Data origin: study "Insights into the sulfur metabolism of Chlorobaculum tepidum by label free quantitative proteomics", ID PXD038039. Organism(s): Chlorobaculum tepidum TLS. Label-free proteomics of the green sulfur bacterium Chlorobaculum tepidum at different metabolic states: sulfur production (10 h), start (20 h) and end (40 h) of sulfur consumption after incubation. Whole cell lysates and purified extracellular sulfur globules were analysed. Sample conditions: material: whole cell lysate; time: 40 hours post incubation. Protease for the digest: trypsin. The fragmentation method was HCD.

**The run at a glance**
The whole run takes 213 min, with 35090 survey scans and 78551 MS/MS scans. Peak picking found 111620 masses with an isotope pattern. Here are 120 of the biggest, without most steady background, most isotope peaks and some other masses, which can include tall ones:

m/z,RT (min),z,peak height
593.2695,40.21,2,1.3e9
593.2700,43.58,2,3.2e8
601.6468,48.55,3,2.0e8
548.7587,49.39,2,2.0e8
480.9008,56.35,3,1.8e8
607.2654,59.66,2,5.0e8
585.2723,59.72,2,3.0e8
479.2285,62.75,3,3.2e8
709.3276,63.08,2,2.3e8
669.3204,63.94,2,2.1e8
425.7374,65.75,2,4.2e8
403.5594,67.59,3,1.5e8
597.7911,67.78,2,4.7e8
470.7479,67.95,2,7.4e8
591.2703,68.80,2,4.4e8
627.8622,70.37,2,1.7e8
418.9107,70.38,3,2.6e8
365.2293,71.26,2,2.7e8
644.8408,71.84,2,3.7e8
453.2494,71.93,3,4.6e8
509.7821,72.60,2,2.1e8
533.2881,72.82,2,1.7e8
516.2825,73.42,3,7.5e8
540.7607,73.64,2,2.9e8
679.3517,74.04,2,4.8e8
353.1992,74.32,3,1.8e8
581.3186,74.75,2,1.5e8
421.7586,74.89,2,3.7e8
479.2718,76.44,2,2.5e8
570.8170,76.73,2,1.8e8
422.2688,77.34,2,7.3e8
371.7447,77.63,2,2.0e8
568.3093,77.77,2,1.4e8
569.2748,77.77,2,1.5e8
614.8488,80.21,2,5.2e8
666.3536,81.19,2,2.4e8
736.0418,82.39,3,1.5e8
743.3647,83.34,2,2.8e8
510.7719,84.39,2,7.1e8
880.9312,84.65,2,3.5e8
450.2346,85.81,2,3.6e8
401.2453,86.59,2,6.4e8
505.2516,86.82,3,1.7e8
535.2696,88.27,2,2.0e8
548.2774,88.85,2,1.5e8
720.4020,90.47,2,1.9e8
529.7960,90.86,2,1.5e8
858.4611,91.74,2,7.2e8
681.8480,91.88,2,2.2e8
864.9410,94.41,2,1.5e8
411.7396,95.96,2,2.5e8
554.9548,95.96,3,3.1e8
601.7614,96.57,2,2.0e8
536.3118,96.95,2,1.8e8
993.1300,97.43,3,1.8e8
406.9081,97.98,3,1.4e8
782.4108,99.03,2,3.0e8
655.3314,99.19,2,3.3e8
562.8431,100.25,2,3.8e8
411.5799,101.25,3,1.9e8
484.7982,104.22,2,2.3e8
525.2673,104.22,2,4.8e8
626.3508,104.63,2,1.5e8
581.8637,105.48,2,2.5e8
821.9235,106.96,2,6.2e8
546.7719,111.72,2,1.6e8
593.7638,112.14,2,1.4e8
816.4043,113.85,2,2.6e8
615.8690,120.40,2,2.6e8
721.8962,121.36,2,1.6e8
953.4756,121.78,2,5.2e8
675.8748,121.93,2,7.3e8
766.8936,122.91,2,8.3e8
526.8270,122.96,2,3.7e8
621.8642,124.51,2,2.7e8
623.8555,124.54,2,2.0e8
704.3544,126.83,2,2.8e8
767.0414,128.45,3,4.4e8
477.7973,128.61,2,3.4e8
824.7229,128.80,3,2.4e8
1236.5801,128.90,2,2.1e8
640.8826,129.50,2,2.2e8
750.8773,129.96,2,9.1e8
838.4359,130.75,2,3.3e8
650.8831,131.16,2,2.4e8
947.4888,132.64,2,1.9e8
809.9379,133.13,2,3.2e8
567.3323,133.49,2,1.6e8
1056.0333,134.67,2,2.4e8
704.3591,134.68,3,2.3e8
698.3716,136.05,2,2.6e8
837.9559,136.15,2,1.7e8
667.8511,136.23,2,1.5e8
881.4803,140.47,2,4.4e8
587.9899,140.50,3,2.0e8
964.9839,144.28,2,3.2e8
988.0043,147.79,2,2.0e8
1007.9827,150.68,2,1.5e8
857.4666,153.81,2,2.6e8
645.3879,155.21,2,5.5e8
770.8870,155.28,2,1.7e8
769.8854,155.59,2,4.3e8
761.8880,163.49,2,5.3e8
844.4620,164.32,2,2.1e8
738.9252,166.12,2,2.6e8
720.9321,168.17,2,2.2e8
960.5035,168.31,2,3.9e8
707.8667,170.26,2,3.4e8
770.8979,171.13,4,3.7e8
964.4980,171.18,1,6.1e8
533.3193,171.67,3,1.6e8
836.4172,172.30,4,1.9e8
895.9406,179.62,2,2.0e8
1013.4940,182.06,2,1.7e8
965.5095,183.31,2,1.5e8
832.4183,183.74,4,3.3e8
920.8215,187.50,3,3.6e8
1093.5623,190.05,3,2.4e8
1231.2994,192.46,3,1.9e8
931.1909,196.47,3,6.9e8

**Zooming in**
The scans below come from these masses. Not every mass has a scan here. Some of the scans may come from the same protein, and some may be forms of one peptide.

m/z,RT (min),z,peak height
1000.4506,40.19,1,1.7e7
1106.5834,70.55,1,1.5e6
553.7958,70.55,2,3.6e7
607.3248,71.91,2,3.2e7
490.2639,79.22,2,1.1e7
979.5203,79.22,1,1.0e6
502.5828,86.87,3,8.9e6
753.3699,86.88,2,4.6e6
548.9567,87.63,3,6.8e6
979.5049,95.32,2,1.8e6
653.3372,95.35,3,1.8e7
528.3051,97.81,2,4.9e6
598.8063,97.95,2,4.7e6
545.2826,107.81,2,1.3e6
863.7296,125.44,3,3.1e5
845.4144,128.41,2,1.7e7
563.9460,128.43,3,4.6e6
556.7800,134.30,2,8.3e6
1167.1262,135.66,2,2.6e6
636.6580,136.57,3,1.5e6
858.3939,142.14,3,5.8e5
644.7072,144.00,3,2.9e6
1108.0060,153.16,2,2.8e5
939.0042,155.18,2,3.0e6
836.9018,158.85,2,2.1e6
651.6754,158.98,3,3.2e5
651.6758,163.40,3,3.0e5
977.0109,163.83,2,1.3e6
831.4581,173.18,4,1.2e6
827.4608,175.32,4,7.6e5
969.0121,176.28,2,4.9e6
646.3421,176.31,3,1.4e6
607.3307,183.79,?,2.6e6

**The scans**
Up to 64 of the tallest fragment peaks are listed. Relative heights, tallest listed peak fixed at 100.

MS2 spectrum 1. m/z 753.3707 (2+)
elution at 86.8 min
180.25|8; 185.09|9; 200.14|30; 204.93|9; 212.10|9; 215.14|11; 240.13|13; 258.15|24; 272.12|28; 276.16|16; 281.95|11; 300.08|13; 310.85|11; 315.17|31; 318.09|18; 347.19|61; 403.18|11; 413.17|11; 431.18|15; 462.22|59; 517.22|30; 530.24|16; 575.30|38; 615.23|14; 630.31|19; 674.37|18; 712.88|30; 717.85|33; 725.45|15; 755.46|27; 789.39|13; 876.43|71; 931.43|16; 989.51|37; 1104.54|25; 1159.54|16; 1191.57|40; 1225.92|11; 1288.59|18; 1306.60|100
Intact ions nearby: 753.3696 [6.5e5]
Proposed sequence: AKDSDISDVLDAEK
Certainty: 0.99
Other possibilities: none close
Source protein: Peptidyl-prolyl cis-trans isomerase, PpiC-type (CT0203, Q8KFW7)
Assigned peaks:
- 276.16: y2
- 347.19: y3
- 462.22: y4
- 575.30: y5
- 674.37: y6
- 789.39: y7
- 876.43: y8
- 989.51: y9
- 1104.54: y10
- 1191.57: y11
- 1306.60: y12
- 717.85: y13++
- 200.14: b2
- 315.17: b3
- 517.22: b5
- 630.31: b6
- 931.43: b9
- 1159.54: b11
- 258.15: y2-H2O
- 1288.59: y12-H2O
- 300.08: int DSD-H2O
- 318.09: int DSD
- 403.18: int SDIS
- 431.18: int DSDI

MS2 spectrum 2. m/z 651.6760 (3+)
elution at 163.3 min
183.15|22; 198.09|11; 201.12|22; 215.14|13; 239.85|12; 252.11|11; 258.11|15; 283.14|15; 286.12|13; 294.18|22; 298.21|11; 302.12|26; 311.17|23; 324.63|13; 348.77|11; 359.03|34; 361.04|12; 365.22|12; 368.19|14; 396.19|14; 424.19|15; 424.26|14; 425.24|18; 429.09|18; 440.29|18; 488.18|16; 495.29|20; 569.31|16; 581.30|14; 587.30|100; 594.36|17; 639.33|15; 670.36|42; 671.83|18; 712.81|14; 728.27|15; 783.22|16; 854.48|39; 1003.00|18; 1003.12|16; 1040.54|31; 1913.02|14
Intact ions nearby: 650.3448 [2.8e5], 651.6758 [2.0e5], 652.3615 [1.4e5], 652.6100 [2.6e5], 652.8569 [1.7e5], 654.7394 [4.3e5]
Proposed sequence: QSLLAVPGM[+15.9949]GEAITGFAFK
Certainty: 0.90
Other possibilities: none close
Source protein: Peptidyl-prolyl cis-trans isomerase, PpiC-type (CT0203, Q8KFW7)
Assigned peaks:
- 294.18: y2
- 365.22: y3
- 569.31: y5
- 670.36: y6
- 854.48: y8
- 1040.54: y10
- 198.09: b2-H2O
- 311.17: b3-H2O
- 424.26: b4-H2O
- 425.24: b4-NH3
- 495.29: b5-H2O
- 594.36: b6-H2O
- 258.11: int GEA
- 298.21: int LLA
- 302.12: int PGM[+15.9949]
- 488.18: int PGM[+15.9949]GE

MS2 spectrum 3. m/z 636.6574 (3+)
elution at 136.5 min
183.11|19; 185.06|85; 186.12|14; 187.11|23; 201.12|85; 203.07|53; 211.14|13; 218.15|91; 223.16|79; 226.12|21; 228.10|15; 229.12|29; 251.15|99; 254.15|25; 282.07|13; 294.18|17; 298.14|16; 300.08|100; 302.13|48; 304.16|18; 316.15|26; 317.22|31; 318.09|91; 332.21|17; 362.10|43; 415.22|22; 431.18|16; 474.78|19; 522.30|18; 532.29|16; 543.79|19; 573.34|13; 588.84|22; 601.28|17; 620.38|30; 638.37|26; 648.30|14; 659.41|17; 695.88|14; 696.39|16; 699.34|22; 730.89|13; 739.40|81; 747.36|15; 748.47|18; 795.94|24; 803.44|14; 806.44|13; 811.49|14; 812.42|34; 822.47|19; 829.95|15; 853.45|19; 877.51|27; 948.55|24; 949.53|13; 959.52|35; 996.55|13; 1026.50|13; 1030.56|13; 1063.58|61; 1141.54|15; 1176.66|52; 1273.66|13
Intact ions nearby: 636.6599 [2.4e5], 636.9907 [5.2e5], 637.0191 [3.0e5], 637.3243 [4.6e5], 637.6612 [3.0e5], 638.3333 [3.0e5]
Proposed sequence: DSDISDVLDAEKGFVVAK
Certainty: 0.99
Other possibilities: none close
Source protein: Peptidyl-prolyl cis-trans isomerase, PpiC-type (CT0203, Q8KFW7)
Assigned peaks:
- 218.15: y2
- 317.22: y3
- 620.38: y6
- 748.47: y7
- 877.51: y8
- 948.55: y9
- 474.78: y9++
- 1063.58: y10
- 532.29: y10++
- 1176.66: y11
- 588.84: y11++
- 638.37: y12++
- 695.88: y13++
- 739.40: y14++
- 795.94: y15++
- 853.45: y16++
- 203.07: b2
- 318.09: b3
- 431.18: b4
- 201.12: y2-NH3
- 185.06: b2-H2O
- 300.08: b3-H2O
- 186.12: int KG
- 229.12: int DI
- 298.14: int SDI-H2O
- 302.13: int SDV
- 304.16: int GFV
- 316.15: int SDI
- 415.22: int ISDV
- 696.39: y13++ isotope
Probably co-isolated: MDDVIFEEFK/2 at m/z 636.80, with y2 294.18, b3 362.10, y5 699.34, y6 812.42, y9 1141.54

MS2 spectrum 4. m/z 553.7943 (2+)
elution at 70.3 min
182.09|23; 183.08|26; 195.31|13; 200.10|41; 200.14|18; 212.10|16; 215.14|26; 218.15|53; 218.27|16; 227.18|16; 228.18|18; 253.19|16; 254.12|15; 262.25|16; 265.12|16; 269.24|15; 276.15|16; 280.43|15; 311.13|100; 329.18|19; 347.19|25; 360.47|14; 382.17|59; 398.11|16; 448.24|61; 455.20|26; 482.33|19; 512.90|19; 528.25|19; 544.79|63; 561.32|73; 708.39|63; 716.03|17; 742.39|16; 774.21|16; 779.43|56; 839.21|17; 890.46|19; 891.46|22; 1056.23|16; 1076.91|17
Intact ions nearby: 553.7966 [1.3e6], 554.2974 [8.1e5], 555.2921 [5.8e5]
Proposed sequence: QAQAFLTEAK
Certainty: 0.99
Other possibilities: none close
Source protein: Peptidyl-prolyl cis-trans isomerase, PpiC-type (CT0203, Q8KFW7)
Assigned peaks:
- 218.15: y2
- 347.19: y3
- 448.24: y4
- 561.32: y5
- 708.39: y6
- 779.43: y7
- 200.10: b2
- 200.14: y2-H2O
- 329.18: y3-H2O
- 890.46: y8-NH3
- 182.09: b2-H2O
- 183.08: b2-NH3
- 311.13: b3-NH3
- 382.17: b4-NH3
- 528.25: b5-H2O
- 742.39: b7-H2O
- 544.79: prec-H2O++
- 215.14: int LT
- 891.46: y8-NH3 isotope

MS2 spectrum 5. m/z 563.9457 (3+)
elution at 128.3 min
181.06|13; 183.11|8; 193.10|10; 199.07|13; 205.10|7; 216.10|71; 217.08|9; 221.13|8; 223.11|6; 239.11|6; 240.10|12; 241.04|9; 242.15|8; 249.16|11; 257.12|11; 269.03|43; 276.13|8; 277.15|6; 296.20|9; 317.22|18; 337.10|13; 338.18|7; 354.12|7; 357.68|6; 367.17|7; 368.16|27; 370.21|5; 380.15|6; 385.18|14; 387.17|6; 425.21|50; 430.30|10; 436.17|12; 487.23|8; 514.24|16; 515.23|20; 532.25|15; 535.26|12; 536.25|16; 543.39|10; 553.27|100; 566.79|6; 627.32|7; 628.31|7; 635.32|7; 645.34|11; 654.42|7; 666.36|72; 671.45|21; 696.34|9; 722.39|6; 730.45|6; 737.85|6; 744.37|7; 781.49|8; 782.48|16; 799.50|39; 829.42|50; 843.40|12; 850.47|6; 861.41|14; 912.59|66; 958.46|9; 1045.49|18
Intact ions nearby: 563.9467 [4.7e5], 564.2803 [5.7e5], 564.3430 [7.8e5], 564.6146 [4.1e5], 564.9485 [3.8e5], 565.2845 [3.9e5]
Proposed sequence: QQQFLSEYLQSYR
Certainty: 0.99
Other possibilities: none close
Source protein: Peptidyl-prolyl cis-trans isomerase, PpiC-type (CT0203, Q8KFW7)
Assigned peaks:
- 338.18: y2
- 425.21: y3
- 553.27: y4
- 666.36: y5
- 829.42: y6
- 958.46: y7
- 1045.49: y8
- 257.12: b2
- 385.18: b3
- 532.25: b4
- 645.34: b5
- 861.41: b7
- 535.26: y4-H2O
- 536.25: y4-NH3
- 239.11: b2-H2O
- 240.10: b2-NH3
- 367.17: b3-H2O
- 368.16: b3-NH3
- 514.24: b4-H2O
- 515.23: b4-NH3
- 627.32: b5-H2O
- 628.31: b5-NH3
- 843.40: b7-H2O
- 199.07: int SE-H2O
- 217.08: int SE
- 242.15: int LQ
- 249.16: int YL-CO
- 276.13: int QF
- 277.15: int YL
- 380.15: int SEY
Probably co-isolated: SQIQQLLGIK/2 at m/z 564.34, with b2 216.10, y3 317.22, y4 430.30, y5 543.39, y6 671.45, y7 799.50, y8 912.59

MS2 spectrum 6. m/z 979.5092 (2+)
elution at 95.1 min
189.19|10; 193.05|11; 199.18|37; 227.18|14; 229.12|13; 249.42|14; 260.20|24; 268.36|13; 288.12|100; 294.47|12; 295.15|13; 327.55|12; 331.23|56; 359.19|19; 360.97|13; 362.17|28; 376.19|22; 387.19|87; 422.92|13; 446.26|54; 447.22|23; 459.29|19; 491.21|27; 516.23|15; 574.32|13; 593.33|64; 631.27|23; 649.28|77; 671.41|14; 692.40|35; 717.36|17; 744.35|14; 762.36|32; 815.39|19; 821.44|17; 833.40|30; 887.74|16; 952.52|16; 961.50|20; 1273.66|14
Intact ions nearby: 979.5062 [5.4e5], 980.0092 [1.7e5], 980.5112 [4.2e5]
Proposed sequence: LLTQNDTGYHQLDAQLK
Certainty: 0.90
Other possibilities: none close
Source protein: Peptidyl-prolyl cis-trans isomerase, PpiC-type (CT0203, Q8KFW7)
Assigned peaks:
- 260.20: y2
- 459.29: y4
- 574.32: y5
- 952.52: y8
- 1273.66: y11
- 227.18: b2
- 199.18: a2

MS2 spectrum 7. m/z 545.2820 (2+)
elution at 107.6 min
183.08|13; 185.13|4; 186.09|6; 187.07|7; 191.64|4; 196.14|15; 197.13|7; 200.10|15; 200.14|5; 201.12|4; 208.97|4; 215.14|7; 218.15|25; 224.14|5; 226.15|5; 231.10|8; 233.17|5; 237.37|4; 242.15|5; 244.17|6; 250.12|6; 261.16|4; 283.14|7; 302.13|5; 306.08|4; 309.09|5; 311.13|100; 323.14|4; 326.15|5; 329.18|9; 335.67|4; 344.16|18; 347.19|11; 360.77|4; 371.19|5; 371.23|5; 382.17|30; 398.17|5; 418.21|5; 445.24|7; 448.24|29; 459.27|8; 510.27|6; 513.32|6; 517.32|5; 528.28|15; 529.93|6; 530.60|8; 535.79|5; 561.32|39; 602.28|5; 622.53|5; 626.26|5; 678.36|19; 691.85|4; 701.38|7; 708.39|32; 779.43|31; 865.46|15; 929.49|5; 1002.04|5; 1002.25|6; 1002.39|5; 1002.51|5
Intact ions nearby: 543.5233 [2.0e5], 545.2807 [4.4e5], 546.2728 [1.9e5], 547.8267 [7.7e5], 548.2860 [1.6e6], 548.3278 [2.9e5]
Against scan 4, the neutral mass is about 17.02 Da lighter. Recurring here: scan 4's y2, y3, y4, y5, y6 and y7. Moved by the same mass: that scan's b2 to 183.08.
Proposed sequence: [-17.0265]-QAQAFLTEAK
Certainty: 0.99
Other possibilities: none close
Source protein: Peptidyl-prolyl cis-trans isomerase, PpiC-type (CT0203, Q8KFW7)
Assigned peaks:
- 218.15: y2
- 347.19: y3
- 448.24: y4
- 561.32: y5
- 708.39: y6
- 779.43: y7
- 183.08: b2
- 311.13: b3
- 382.17: b4
- 200.14: y2-H2O
- 201.12: y2-NH3
- 329.18: y3-H2O
- 445.24: y8-H2O++
- 283.14: a3
- 197.13: int LT-H2O
- 200.10: int AQ
- 215.14: int LT
- 231.10: int TE
- 233.17: int FL-CO
- 261.16: int FL
- 302.13: int TEA
- 418.21: int AQAF

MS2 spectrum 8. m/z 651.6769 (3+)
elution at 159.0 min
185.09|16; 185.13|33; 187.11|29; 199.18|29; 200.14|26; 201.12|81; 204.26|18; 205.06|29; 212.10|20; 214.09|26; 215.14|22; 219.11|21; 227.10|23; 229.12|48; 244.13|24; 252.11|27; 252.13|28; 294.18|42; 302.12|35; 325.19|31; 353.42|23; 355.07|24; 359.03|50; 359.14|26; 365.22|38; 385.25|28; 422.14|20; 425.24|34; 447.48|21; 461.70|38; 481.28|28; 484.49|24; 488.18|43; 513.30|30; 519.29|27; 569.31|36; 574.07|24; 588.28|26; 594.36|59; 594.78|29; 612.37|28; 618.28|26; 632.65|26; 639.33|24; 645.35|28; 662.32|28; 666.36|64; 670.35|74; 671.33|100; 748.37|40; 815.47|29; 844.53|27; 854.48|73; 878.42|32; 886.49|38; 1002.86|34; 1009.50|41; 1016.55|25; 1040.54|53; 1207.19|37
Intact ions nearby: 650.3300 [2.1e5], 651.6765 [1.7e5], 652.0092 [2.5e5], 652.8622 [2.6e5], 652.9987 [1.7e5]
Same precursor as scan 2, but 4 min earlier. Shared peaks include that scan's y2, y3, y5, y6, y8 and y10.
Proposed sequence: QSLLAVPGM[+15.9949]GEAITGFAFK
Certainty: 0.90
Other possibilities: none close
Source protein: Peptidyl-prolyl cis-trans isomerase, PpiC-type (CT0203, Q8KFW7)
Assigned peaks:
- 294.18: y2
- 365.22: y3
- 569.31: y5
- 670.35: y6
- 854.48: y8
- 1040.54: y10
- 671.33: y13++
- 513.30: b5
- 612.37: b6
- 639.33: y13-CH4SO++
- 662.32: y13-H2O++
- 425.24: b4-NH3
- 594.36: b6-H2O
- 302.12: int PGM[+15.9949]
- 325.19: int AVPG
- 359.14: int PGM[+15.9949]G
- 385.25: int SLLA
- 488.18: int PGM[+15.9949]GE

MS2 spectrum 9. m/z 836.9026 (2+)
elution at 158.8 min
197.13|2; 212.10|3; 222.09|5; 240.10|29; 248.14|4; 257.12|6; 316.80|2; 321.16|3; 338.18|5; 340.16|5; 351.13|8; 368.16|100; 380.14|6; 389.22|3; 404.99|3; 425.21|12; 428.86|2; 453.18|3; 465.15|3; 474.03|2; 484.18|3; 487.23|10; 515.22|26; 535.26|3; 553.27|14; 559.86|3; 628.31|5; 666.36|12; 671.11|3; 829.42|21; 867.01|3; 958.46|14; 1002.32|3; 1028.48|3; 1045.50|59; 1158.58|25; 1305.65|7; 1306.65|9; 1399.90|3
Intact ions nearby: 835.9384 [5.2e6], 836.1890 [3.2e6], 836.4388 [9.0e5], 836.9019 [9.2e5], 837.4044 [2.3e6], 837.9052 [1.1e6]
Relative to scan 5, this peptide measures about 17.02 Da lighter. The peaks in common include scan 5's y2, y3, y4, y5, y6, y7 and y8. Shifted by that mass: scan 5's b2 to 240.10, b3 to 368.16, b4 to 515.22, b5 to 628.31.
Proposed sequence: [-17.0265]-QQQFLSEYLQSYR
Certainty: 0.99
Other possibilities: none close
Source protein: Peptidyl-prolyl cis-trans isomerase, PpiC-type (CT0203, Q8KFW7)
Assigned peaks:
- 338.18: y2
- 425.21: y3
- 553.27: y4
- 666.36: y5
- 829.42: y6
- 958.46: y7
- 1045.50: y8
- 1158.58: y9
- 1305.65: y10
- 240.10: b2
- 368.16: b3
- 515.22: b4
- 628.31: b5
- 321.16: y2-NH3
- 535.26: y4-H2O
- 1028.48: y8-NH3
- 222.09: b2-H2O
- 351.13: b3-NH3
- 212.10: a2
- 340.16: a3
- 487.23: a4
- 257.12: int QQ
- 380.14: int SEY
- 389.22: int QFL
- 1306.65: y10 isotope

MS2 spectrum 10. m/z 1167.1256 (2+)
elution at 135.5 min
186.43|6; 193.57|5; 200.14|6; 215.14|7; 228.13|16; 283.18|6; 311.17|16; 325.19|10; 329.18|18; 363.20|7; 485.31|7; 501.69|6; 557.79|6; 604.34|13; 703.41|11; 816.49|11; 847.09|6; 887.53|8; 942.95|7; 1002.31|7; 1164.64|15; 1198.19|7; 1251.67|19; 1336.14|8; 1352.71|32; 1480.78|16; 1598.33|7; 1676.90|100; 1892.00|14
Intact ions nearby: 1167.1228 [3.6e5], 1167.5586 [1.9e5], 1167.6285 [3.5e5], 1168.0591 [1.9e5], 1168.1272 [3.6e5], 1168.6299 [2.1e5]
Proposed sequence: LNTLSQPVQTSGGYALVQLTSR
Certainty: 0.99
Other possibilities: none close
Source protein: Peptidyl-prolyl cis-trans isomerase, PpiC-type (CT0203, Q8KFW7)
Assigned peaks:
- 363.20: y3
- 604.34: y5
- 703.41: y6
- 816.49: y7
- 887.53: y8
- 1164.64: y11
- 1251.67: y12
- 1352.71: y13
- 1480.78: y14
- 1676.90: y16
- 1892.00: y18
- 228.13: b2
- 329.18: b3
- 311.17: b3-H2O
- 200.14: a2
- 215.14: int TL
- 325.19: int QPV

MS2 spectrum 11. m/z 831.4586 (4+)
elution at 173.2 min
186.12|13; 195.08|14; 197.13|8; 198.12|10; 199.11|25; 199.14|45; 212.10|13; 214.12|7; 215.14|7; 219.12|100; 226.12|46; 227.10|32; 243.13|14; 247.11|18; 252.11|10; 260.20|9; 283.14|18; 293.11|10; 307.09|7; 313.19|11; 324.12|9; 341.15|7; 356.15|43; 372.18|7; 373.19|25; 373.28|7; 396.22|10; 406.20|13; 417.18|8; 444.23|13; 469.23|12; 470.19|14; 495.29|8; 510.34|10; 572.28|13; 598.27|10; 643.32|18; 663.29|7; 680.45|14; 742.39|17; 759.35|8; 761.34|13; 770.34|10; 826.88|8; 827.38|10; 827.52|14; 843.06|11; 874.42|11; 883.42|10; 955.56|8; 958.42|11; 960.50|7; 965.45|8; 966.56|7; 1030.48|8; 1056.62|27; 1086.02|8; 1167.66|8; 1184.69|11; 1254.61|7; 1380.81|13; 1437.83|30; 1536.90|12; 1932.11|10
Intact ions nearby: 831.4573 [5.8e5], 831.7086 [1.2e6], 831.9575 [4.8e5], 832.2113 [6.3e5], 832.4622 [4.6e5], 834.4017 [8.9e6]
Proposed sequence: M[+15.9949]VPQFAQAVFAGKPGQIVGPVQTQFGLHIIK
Certainty: 0.90
Other possibilities: none close
Source protein: Peptidyl-prolyl cis-trans isomerase, PpiC-type (CT0203, Q8KFW7)
Assigned peaks:
- 260.20: y2
- 373.28: y3
- 510.34: y4
- 680.45: y6
- 827.52: y7
- 1056.62: y9
- 1184.69: y10
- 1380.81: y12
- 1437.83: y13
- 1536.90: y14
- 1932.11: y18
- 966.56: y18++
- 247.11: b2
- 1167.66: y10-NH3
- 219.12: a2
- 283.14: int PGQ
- 373.19: int PQF
- 396.22: int PGQI
- 444.23: int PQFA
- 495.29: int PGQIV
- 572.28: int PQFAQ
- 643.32: int PQFAQA

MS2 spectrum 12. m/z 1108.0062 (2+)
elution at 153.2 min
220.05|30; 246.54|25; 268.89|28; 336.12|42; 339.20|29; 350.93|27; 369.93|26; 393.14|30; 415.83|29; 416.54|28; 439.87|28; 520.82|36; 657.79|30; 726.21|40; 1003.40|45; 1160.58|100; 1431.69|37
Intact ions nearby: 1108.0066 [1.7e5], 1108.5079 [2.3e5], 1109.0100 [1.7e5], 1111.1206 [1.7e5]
Proposed sequence: DGYIDGYGVDPQLVEGMAGMK
Certainty: 0.60
Other possibilities: none close
Source protein: Peptidyl-prolyl cis-trans isomerase, PpiC-type (CT0203, Q8KFW7), if the peptide is right
Assigned peaks:
- 1160.58: y11
- 1431.69: y14
- 336.12: b3
- 339.20: int PQL
- 393.14: int DGYG

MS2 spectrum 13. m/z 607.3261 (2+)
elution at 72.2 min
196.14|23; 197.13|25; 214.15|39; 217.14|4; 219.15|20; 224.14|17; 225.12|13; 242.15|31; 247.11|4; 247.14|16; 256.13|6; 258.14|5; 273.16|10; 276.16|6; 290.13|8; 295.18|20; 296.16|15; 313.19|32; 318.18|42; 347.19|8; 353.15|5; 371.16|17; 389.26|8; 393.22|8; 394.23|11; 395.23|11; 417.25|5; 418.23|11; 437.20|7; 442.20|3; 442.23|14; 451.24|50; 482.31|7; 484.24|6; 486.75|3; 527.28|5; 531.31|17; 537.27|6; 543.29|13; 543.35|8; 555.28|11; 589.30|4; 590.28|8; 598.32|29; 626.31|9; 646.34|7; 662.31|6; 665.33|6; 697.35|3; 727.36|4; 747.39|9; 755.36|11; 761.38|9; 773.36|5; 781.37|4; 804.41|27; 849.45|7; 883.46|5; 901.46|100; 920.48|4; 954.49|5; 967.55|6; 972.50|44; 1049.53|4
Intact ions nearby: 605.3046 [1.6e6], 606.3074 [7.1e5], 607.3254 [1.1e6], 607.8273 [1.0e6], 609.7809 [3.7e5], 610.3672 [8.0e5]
Proposed sequence: QLAPGTDLAAEK
Certainty: 0.99
Other possibilities: none close
Source protein: Peptidyl-prolyl cis-trans isomerase, PpiC-type (CT0203, Q8KFW7)
Assigned peaks:
- 276.16: y2
- 347.19: y3
- 418.23: y4
- 531.31: y5
- 646.34: y6
- 747.39: y7
- 804.41: y8
- 901.46: y9
- 451.24: y9++
- 972.50: y10
- 486.75: y10++
- 242.15: b2
- 313.19: b3
- 258.14: y2-H2O
- 883.46: y9-H2O
- 442.23: y9-H2O++
- 954.49: y10-H2O
- 224.14: b2-H2O
- 225.12: b2-NH3
- 295.18: b3-H2O
- 296.16: b3-NH3
- 665.33: b7-H2O
- 849.45: b9-H2O
- 920.48: b10-H2O
- 1049.53: b11-H2O
- 214.15: a2
- 598.32: prec-H2O++
- 256.13: int PGT
- 371.16: int PGTD
- 484.24: int PGTDL
- 555.28: int PGTDLA

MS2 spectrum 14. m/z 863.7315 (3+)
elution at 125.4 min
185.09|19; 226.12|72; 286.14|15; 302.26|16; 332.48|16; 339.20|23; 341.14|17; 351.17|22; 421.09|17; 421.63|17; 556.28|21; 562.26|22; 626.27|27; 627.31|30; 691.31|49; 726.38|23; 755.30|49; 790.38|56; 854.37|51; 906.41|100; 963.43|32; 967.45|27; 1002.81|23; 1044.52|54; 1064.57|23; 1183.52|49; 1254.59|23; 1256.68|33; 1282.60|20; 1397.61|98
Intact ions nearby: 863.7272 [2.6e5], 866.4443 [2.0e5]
Proposed sequence: WRDGYIDGYGVDPQLVEGM[+15.9949]AGM[+15.9949]K
Certainty: 0.90
Other possibilities: none close
Source protein: Peptidyl-prolyl cis-trans isomerase, PpiC-type (CT0203, Q8KFW7)
Assigned peaks:
- 351.17: y3
- 626.27: y6
- 755.30: y7
- 854.37: y8
- 967.45: y9
- 906.41: b7
- 963.43: b8
- 1183.52: b10
- 1282.60: b11
- 1397.61: b12
- 562.26: y6-CH4SO
- 691.31: y7-CH4SO
- 790.38: y8-CH4SO
- 1254.59: a11
- 226.12: int PQ
- 286.14: int IDG
- 339.20: int PQL
- 341.14: int DPQ

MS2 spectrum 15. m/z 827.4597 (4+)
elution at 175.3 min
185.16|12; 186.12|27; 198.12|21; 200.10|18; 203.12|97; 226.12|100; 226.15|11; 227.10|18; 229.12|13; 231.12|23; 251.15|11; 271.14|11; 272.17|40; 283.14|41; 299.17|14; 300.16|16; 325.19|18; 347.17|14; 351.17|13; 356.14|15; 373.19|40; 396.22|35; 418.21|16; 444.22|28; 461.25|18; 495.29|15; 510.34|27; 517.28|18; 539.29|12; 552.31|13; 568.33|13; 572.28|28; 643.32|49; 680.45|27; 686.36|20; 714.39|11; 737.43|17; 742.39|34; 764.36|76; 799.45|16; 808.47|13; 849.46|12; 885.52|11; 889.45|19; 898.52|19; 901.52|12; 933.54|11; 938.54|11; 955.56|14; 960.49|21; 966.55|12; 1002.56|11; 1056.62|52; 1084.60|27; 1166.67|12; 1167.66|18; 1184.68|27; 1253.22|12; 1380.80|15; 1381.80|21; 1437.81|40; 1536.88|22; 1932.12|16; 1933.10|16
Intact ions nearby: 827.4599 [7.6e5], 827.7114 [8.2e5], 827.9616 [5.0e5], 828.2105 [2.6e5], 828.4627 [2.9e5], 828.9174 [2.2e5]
Compared with scan 11, this peptide measures about 16.00 Da lighter. The peaks in common include that scan's y6, y9, y10, y12, y13, y14, y18 and y18++. Shifted by that mass: that scan's b2 to 231.12.
Proposed sequence: MVPQFAQAVFAGKPGQIVGPVQTQFGLHIIK
Certainty: 0.90
Other possibilities: none close
Source protein: Peptidyl-prolyl cis-trans isomerase, PpiC-type (CT0203, Q8KFW7)
Assigned peaks:
- 510.34: y4
- 680.45: y6
- 1056.62: y9
- 1184.68: y10
- 1380.80: y12
- 1437.81: y13
- 1536.88: y14
- 1932.12: y18
- 966.55: y18++
- 1253.22: y24++
- 231.12: b2
- 938.54: y8-NH3
- 1166.67: y10-H2O
- 1167.66: y10-NH3
- 203.12: a2
- 271.14: int AQA
- 283.14: int PGQ
- 299.17: int QAV
- 325.19: int VPQ
- 347.17: int QFA
- 373.19: int PQF
- 396.22: int PGQI
- 418.21: int FAQA
- 444.22: int PQFA
- 495.29: int PGQIV
- 552.31: int PGQIVG
- 572.28: int PQFAQ
- 643.32: int PQFAQA
- 1381.80: y12 isotope

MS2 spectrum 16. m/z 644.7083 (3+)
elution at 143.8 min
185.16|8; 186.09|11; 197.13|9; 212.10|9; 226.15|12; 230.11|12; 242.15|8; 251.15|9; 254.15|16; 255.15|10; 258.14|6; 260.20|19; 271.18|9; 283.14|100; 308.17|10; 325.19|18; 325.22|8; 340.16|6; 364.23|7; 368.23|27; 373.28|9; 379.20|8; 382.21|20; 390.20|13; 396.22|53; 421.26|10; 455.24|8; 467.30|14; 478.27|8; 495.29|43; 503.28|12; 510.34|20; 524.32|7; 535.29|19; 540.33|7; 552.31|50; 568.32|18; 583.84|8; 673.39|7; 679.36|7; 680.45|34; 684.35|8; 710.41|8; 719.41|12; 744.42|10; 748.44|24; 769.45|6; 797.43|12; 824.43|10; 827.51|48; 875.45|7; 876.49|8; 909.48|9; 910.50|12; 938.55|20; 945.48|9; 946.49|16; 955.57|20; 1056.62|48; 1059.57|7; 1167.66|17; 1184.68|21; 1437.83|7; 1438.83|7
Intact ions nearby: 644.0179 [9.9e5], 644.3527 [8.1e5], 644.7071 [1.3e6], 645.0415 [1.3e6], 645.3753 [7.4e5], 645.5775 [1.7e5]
Against scan 15, the neutral mass is about 1374.71 Da lighter. Shared peaks include that scan's y4, y6, y9, y10 and y13.
Proposed sequence: PGQIVGPVQTQFGLHIIK
Certainty: 0.99
Other possibilities: none close
Source protein: Peptidyl-prolyl cis-trans isomerase, PpiC-type (CT0203, Q8KFW7)
Assigned peaks:
- 260.20: y2
- 373.28: y3
- 510.34: y4
- 680.45: y6
- 827.51: y7
- 955.57: y8
- 1056.62: y9
- 1184.68: y10
- 1437.83: y13
- 719.41: y13++
- 283.14: b3
- 396.22: b4
- 495.29: b5
- 552.31: b6
- 748.44: b8
- 876.49: b9
- 938.55: y8-NH3
- 1167.66: y10-NH3
- 583.84: y10-H2O++
- 710.41: y13-H2O++
- 379.20: b4-NH3
- 478.27: b5-NH3
- 535.29: b6-NH3
- 255.15: a3
- 368.23: a4
- 467.30: a5
- 524.32: a6
- 186.09: int GQ
- 197.13: int PV
- 212.10: int QT-H2O
- 230.11: int QT
- 242.15: int QI
- 251.15: int LH
- 254.15: int VGP
- 308.17: int GLH
- 325.19: int PVQ
- 364.23: int LHI
- 382.21: int GPVQ
- 421.26: int GLHI
- 455.24: int FGLH
- 1438.83: y13 isotope

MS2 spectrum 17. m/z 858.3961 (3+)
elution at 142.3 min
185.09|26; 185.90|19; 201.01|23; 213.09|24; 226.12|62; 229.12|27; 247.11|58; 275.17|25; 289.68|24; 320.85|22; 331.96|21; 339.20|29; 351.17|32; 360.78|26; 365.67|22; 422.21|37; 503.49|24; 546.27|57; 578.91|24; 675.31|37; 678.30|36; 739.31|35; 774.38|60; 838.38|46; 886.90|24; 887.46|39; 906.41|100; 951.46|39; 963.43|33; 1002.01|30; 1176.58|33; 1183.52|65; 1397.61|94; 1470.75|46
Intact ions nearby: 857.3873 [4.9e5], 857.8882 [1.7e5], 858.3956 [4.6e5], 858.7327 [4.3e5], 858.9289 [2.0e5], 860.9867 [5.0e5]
Compared with scan 14, the neutral mass is about 16.01 Da lighter. Recurring here: scan 14's b7, b8, b10, b12 and y3. Moved by the same mass: that scan's y7 to 739.31, y8 to 838.38, y9 to 951.46.
Proposed sequence: WRDGYIDGYGVDPQLVEGMAGM[+15.9949]K
Certainty: 0.90
Other possibilities: none close
Source protein: Peptidyl-prolyl cis-trans isomerase, PpiC-type (CT0203, Q8KFW7)
Assigned peaks:
- 351.17: y3
- 422.21: y4
- 739.31: y7
- 838.38: y8
- 951.46: y9
- 1176.58: y11
- 678.30: b5
- 906.41: b7
- 963.43: b8
- 1183.52: b10
- 1397.61: b12
- 546.27: y6-CH4SO
- 675.31: y7-CH4SO
- 774.38: y8-CH4SO
- 887.46: y9-CH4SO
- 185.09: int DP-CO
- 213.09: int DP
- 226.12: int PQ
- 229.12: int ID
- 339.20: int PQL

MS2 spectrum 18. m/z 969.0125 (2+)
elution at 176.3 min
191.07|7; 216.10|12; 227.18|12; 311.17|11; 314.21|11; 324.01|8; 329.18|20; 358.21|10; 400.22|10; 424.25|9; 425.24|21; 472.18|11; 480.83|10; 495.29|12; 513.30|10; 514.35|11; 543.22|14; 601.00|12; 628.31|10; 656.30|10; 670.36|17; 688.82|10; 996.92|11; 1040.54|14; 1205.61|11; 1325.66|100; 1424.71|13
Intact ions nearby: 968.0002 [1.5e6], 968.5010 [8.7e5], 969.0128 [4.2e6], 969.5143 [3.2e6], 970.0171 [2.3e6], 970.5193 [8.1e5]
Relative to scan 8, this peptide measures about 16.00 Da lighter. Recurring here: that scan's b5, y6 and y10.
Proposed sequence: QSLLAVPGMGEAITGFAFK
Certainty: 0.90
Other possibilities: none close
Source protein: Peptidyl-prolyl cis-trans isomerase, PpiC-type (CT0203, Q8KFW7)
Assigned peaks:
- 670.36: y6
- 1040.54: y10
- 1325.66: y13
- 216.10: b2
- 329.18: b3
- 513.30: b5
- 311.17: b3-H2O
- 424.25: b4-H2O
- 425.24: b4-NH3
- 495.29: b5-H2O
- 227.18: int LL
- 314.21: int SLL
- 472.18: int PGMGE
- 543.22: int PGMGEA

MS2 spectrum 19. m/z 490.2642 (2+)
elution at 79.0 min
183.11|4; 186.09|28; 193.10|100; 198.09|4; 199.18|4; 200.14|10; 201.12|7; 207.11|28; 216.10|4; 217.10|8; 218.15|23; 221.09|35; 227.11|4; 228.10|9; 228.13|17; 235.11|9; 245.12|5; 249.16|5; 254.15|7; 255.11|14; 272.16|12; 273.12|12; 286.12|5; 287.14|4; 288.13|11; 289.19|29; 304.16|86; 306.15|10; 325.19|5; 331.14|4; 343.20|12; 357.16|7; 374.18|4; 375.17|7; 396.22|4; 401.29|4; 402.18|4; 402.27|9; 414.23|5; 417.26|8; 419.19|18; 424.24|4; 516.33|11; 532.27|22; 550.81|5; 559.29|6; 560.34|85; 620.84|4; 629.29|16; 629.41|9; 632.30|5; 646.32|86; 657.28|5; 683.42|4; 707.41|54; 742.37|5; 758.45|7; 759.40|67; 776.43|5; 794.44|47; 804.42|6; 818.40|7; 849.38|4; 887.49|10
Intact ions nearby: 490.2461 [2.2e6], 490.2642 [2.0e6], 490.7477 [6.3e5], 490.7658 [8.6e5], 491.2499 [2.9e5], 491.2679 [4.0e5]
Proposed sequence: GGASFASLAAK
Certainty: 0.99
Other possibilities: none close
Source protein: Peptidyl-prolyl cis-trans isomerase, PpiC-type (CT0203, Q8KFW7)
Assigned peaks:
- 218.15: y2
- 289.19: y3
- 402.27: y4
- 560.34: y6
- 707.41: y7
- 794.44: y8
- 186.09: b3
- 273.12: b4
- 200.14: y2-H2O
- 201.12: y2-NH3
- 272.16: y3-NH3
- 776.43: y8-H2O
- 424.24: y9-H2O++
- 255.11: b4-H2O
- 402.18: b5-H2O
- 245.12: a4
- 198.09: int GAS-H2O
- 216.10: int GAS
- 288.13: int ASF-H2O
- 306.15: int ASF
- 343.20: int ASLA

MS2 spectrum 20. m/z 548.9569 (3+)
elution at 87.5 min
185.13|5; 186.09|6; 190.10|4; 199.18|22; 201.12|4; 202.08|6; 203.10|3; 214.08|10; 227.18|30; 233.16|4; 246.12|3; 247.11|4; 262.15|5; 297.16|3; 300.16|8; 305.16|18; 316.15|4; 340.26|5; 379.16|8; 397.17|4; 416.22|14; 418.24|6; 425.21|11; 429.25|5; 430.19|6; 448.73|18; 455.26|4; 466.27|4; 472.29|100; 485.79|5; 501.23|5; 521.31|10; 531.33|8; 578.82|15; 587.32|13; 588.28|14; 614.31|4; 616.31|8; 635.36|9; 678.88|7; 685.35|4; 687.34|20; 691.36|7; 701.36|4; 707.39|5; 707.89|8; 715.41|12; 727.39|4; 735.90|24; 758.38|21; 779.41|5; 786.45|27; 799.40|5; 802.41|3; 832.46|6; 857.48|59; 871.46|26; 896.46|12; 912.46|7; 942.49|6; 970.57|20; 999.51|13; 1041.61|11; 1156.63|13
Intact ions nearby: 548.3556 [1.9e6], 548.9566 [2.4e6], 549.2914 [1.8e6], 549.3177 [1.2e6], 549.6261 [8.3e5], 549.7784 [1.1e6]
Proposed sequence: SSGGSLDAIAAKDPSLR
Certainty: 0.99
Other possibilities: none close
Source protein: Peptidyl-prolyl cis-trans isomerase, PpiC-type (CT0203, Q8KFW7)
Assigned peaks:
- 472.29: y4
- 587.32: y5
- 715.41: y6
- 786.45: y7
- 857.48: y8
- 429.25: y8++
- 970.57: y9
- 485.79: y9++
- 1041.61: y10
- 521.31: y10++
- 1156.63: y11
- 578.82: y11++
- 635.36: y12++
- 678.88: y13++
- 707.39: y14++
- 735.90: y15++
- 779.41: y16++
- 455.26: y4-NH3
- 214.08: b3-H2O
- 185.13: int AI
- 201.12: int SL
- 202.08: int SGG
- 300.16: int LDA
- 316.15: int SLD
- 707.89: y14++ isotope
Probably co-isolated: ILLAAAEPGSR/2 at m/z 549.32, with b2 227.18, y2 262.15, b3 340.26, y4 416.22, y6 616.31, y7 687.34, y8 758.38, y9 871.46

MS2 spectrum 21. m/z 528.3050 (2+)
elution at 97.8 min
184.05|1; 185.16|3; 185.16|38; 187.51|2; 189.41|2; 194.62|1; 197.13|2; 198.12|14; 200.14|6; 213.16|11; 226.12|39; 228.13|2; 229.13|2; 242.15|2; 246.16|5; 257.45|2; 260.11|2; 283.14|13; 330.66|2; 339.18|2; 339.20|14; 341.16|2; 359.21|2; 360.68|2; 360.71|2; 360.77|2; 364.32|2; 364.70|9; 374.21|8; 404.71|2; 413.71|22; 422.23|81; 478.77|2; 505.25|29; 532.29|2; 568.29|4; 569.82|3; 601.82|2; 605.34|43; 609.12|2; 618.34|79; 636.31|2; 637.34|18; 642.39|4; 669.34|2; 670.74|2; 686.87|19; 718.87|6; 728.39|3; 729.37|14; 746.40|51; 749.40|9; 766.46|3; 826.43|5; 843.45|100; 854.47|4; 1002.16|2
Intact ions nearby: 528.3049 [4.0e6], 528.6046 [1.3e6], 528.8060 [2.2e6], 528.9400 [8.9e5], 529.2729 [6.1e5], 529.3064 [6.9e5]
Proposed sequence: VLPQLMQAR
Certainty: 0.99
Other possibilities: none close
Source protein: Peptidyl-prolyl cis-trans isomerase, PpiC-type (CT0203, Q8KFW7)
Assigned peaks:
- 246.16: y2
- 374.21: y3
- 505.25: y4
- 618.34: y5
- 746.40: y6
- 843.45: y7
- 422.23: y7++
- 478.77: y8++
- 213.16: b2
- 229.13: y2-NH3
- 729.37: y6-NH3
- 826.43: y7-NH3
- 413.71: y7-NH3++
- 185.16: a2
- 198.12: int PQ-CO
- 226.12: int PQ
- 242.15: int QL
- 260.11: int MQ
- 339.20: int LPQ
- 669.34: int PQLMQA

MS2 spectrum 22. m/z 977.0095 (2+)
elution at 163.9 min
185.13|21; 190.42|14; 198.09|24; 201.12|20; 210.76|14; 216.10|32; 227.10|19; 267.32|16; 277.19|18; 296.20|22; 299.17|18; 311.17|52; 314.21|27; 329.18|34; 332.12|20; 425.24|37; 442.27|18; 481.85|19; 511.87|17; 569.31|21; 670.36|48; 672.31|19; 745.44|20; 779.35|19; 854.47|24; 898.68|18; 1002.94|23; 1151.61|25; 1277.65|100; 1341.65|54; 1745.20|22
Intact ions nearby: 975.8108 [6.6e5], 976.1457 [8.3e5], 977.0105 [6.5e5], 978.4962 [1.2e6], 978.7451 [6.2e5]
The same neutral mass as scan 2, in a different charge state. Recurring here: scan 2's y5, y6 and y8.
Proposed sequence: QSLLAVPGM[+15.9949]GEAITGFAFK
Certainty: 0.90
Other possibilities: none close
Source protein: Peptidyl-prolyl cis-trans isomerase, PpiC-type (CT0203, Q8KFW7)
Assigned peaks:
- 569.31: y5
- 670.36: y6
- 854.47: y8
- 1341.65: y13
- 216.10: b2
- 329.18: b3
- 442.27: b4
- 1277.65: y13-CH4SO
- 198.09: b2-H2O
- 311.17: b3-H2O
- 425.24: b4-NH3
- 185.13: int LA
- 201.12: int SL
- 296.20: int SLL-H2O
- 314.21: int SLL

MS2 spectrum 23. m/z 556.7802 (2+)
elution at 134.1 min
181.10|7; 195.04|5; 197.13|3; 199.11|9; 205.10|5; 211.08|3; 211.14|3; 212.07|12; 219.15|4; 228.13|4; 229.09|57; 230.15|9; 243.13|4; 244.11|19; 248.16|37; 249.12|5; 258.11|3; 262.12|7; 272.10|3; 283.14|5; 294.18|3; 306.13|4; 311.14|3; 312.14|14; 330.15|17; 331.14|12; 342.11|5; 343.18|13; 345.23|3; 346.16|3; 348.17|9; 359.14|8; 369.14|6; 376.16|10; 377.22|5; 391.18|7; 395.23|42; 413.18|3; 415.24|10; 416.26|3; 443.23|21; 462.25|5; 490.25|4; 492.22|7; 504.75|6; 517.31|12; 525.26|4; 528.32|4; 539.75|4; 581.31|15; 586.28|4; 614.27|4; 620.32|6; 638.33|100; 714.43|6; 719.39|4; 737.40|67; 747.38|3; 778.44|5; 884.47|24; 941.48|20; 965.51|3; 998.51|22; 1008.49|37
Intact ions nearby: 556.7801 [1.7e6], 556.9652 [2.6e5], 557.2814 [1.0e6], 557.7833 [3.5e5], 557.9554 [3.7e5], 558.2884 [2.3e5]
Proposed sequence: NGGFVGWFTK
Certainty: 0.99
Other possibilities: none close
Source protein: Peptidyl-prolyl cis-trans isomerase, PpiC-type (CT0203, Q8KFW7)
Assigned peaks:
- 248.16: y2
- 395.23: y3
- 581.31: y4
- 638.33: y5
- 737.40: y6
- 884.47: y7
- 941.48: y8
- 998.51: y9
- 229.09: b3
- 376.16: b4
- 230.15: y2-H2O
- 377.22: y3-H2O
- 620.32: y5-H2O
- 719.39: y6-H2O
- 211.08: b3-H2O
- 212.07: b3-NH3
- 359.14: b4-NH3
- 348.17: a4
- 205.10: int GF
- 244.11: int GW
- 249.12: int FT
- 262.12: int GGF
- 343.18: int VGW
- 391.18: int GWF
- 490.25: int FVGW
- 492.22: int GWFT

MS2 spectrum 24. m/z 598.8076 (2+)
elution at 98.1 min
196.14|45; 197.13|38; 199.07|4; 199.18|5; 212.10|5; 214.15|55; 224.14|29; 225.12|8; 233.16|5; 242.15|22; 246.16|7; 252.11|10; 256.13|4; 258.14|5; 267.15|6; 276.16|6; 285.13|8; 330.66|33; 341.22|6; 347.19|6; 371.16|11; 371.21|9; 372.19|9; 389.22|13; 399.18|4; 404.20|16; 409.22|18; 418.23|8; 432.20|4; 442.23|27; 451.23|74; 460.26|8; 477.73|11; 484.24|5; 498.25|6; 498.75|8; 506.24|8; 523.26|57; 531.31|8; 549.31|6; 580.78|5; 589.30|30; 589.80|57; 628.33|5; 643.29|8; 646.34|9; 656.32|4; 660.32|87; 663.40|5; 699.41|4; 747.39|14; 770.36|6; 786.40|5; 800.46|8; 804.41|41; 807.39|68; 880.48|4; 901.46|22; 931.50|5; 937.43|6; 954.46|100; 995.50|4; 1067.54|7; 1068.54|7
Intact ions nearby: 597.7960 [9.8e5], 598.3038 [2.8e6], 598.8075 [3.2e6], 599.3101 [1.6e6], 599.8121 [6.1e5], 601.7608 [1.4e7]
Relative to scan 13, this peptide measures about 17.04 Da lighter. Shared peaks include scan 13's y3, y4, y5, y6, y7, y8, y9 and y9++.
Proposed sequence: [-17.0265]-QLAPGTDLAAEK
Certainty: 0.90
Other possibilities: none close
Source protein: Peptidyl-prolyl cis-trans isomerase, PpiC-type (CT0203, Q8KFW7)
Assigned peaks:
- 276.16: y2
- 347.19: y3
- 418.23: y4
- 531.31: y5
- 646.34: y6
- 747.39: y7
- 804.41: y8
- 901.46: y9
- 451.23: y9++
- 225.12: b2
- 258.14: y2-H2O
- 628.33: y6-H2O
- 786.40: y8-H2O
- 442.23: y9-H2O++
- 197.13: a2
- 256.13: int PGT
- 371.16: int PGTD
- 484.24: int PGTDL
Probably co-isolated: QLFFHNYAR/2 at m/z 598.30, with b2 242.15, y2 246.16, b3 389.22, y3 409.22, y4 523.26, y5 660.32, y6 807.39, y7 954.46, y8 1067.54

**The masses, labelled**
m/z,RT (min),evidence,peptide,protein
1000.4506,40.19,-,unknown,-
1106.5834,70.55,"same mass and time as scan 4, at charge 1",QAQAFLTEAK,"Peptidyl-prolyl cis-trans isomerase, PpiC-type (Q8KFW7)"
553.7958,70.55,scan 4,QAQAFLTEAK,"Peptidyl-prolyl cis-trans isomerase, PpiC-type (Q8KFW7)"
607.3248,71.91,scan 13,QLAPGTDLAAEK,"Peptidyl-prolyl cis-trans isomerase, PpiC-type (Q8KFW7)"
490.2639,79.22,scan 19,GGASFASLAAK,"Peptidyl-prolyl cis-trans isomerase, PpiC-type (Q8KFW7)"
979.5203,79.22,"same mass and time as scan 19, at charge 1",GGASFASLAAK,"Peptidyl-prolyl cis-trans isomerase, PpiC-type (Q8KFW7)"
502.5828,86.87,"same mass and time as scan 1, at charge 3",AKDSDISDVLDAEK,"Peptidyl-prolyl cis-trans isomerase, PpiC-type (Q8KFW7)"
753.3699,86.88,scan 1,AKDSDISDVLDAEK,"Peptidyl-prolyl cis-trans isomerase, PpiC-type (Q8KFW7)"
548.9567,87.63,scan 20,SSGGSLDAIAAKDPSLR,"Peptidyl-prolyl cis-trans isomerase, PpiC-type (Q8KFW7)"
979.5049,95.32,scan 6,LLTQNDTGYHQLDAQLK,"Peptidyl-prolyl cis-trans isomerase, PpiC-type (Q8KFW7)"
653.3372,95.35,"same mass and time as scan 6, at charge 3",LLTQNDTGYHQLDAQLK,"Peptidyl-prolyl cis-trans isomerase, PpiC-type (Q8KFW7)"
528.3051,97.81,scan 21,VLPQLMQAR,"Peptidyl-prolyl cis-trans isomerase, PpiC-type (Q8KFW7)"
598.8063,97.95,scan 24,[-17.0265]-QLAPGTDLAAEK,"Peptidyl-prolyl cis-trans isomerase, PpiC-type (Q8KFW7)"
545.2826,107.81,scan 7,[-17.0265]-QAQAFLTEAK,"Peptidyl-prolyl cis-trans isomerase, PpiC-type (Q8KFW7)"
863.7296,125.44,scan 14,WRDGYIDGYGVDPQLVEGM[+15.9949]AGM[+15.9949]K,"Peptidyl-prolyl cis-trans isomerase, PpiC-type (Q8KFW7)"
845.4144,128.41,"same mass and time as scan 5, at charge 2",QQQFLSEYLQSYR,"Peptidyl-prolyl cis-trans isomerase, PpiC-type (Q8KFW7)"
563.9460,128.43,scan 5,QQQFLSEYLQSYR,"Peptidyl-prolyl cis-trans isomerase, PpiC-type (Q8KFW7)"
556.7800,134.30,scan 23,NGGFVGWFTK,"Peptidyl-prolyl cis-trans isomerase, PpiC-type (Q8KFW7)"
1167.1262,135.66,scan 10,LNTLSQPVQTSGGYALVQLTSR,"Peptidyl-prolyl cis-trans isomerase, PpiC-type (Q8KFW7)"
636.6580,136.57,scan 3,DSDISDVLDAEKGFVVAK,"Peptidyl-prolyl cis-trans isomerase, PpiC-type (Q8KFW7)"
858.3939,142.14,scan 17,WRDGYIDGYGVDPQLVEGMAGM[+15.9949]K,"Peptidyl-prolyl cis-trans isomerase, PpiC-type (Q8KFW7)"
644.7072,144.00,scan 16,PGQIVGPVQTQFGLHIIK,"Peptidyl-prolyl cis-trans isomerase, PpiC-type (Q8KFW7)"
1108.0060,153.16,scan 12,DGYIDGYGVDPQLVEGMAGMK (uncertain),"Peptidyl-prolyl cis-trans isomerase, PpiC-type (Q8KFW7), if the peptide is right"
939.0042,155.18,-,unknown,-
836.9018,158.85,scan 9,[-17.0265]-QQQFLSEYLQSYR,"Peptidyl-prolyl cis-trans isomerase, PpiC-type (Q8KFW7)"
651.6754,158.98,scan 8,QSLLAVPGM[+15.9949]GEAITGFAFK,"Peptidyl-prolyl cis-trans isomerase, PpiC-type (Q8KFW7)"
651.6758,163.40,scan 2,QSLLAVPGM[+15.9949]GEAITGFAFK,"Peptidyl-prolyl cis-trans isomerase, PpiC-type (Q8KFW7)"
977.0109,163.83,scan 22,QSLLAVPGM[+15.9949]GEAITGFAFK,"Peptidyl-prolyl cis-trans isomerase, PpiC-type (Q8KFW7)"
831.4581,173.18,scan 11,M[+15.9949]VPQFAQAVFAGKPGQIVGPVQTQFGLHIIK,"Peptidyl-prolyl cis-trans isomerase, PpiC-type (Q8KFW7)"
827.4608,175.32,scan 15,MVPQFAQAVFAGKPGQIVGPVQTQFGLHIIK,"Peptidyl-prolyl cis-trans isomerase, PpiC-type (Q8KFW7)"
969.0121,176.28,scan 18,QSLLAVPGMGEAITGFAFK,"Peptidyl-prolyl cis-trans isomerase, PpiC-type (Q8KFW7)"
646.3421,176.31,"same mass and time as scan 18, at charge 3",QSLLAVPGMGEAITGFAFK,"Peptidyl-prolyl cis-trans isomerase, PpiC-type (Q8KFW7)"
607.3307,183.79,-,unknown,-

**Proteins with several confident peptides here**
- Scans 1, 2, 3, 4, 5, 6, 7, 8, 9, 10, 11, 13, 14, 15, 16, 17, 18, 19, 20, 21, 22, 23 and 24: 15 peptides of Peptidyl-prolyl cis-trans isomerase, PpiC-type (CT0203, Q8KFW7). These scans cover residues 379-389, 399-408, 411-441, 472-481, 505-560, 586-602, 611-667 and 670-691 of its 700 residues. Scan 12 may belong here too.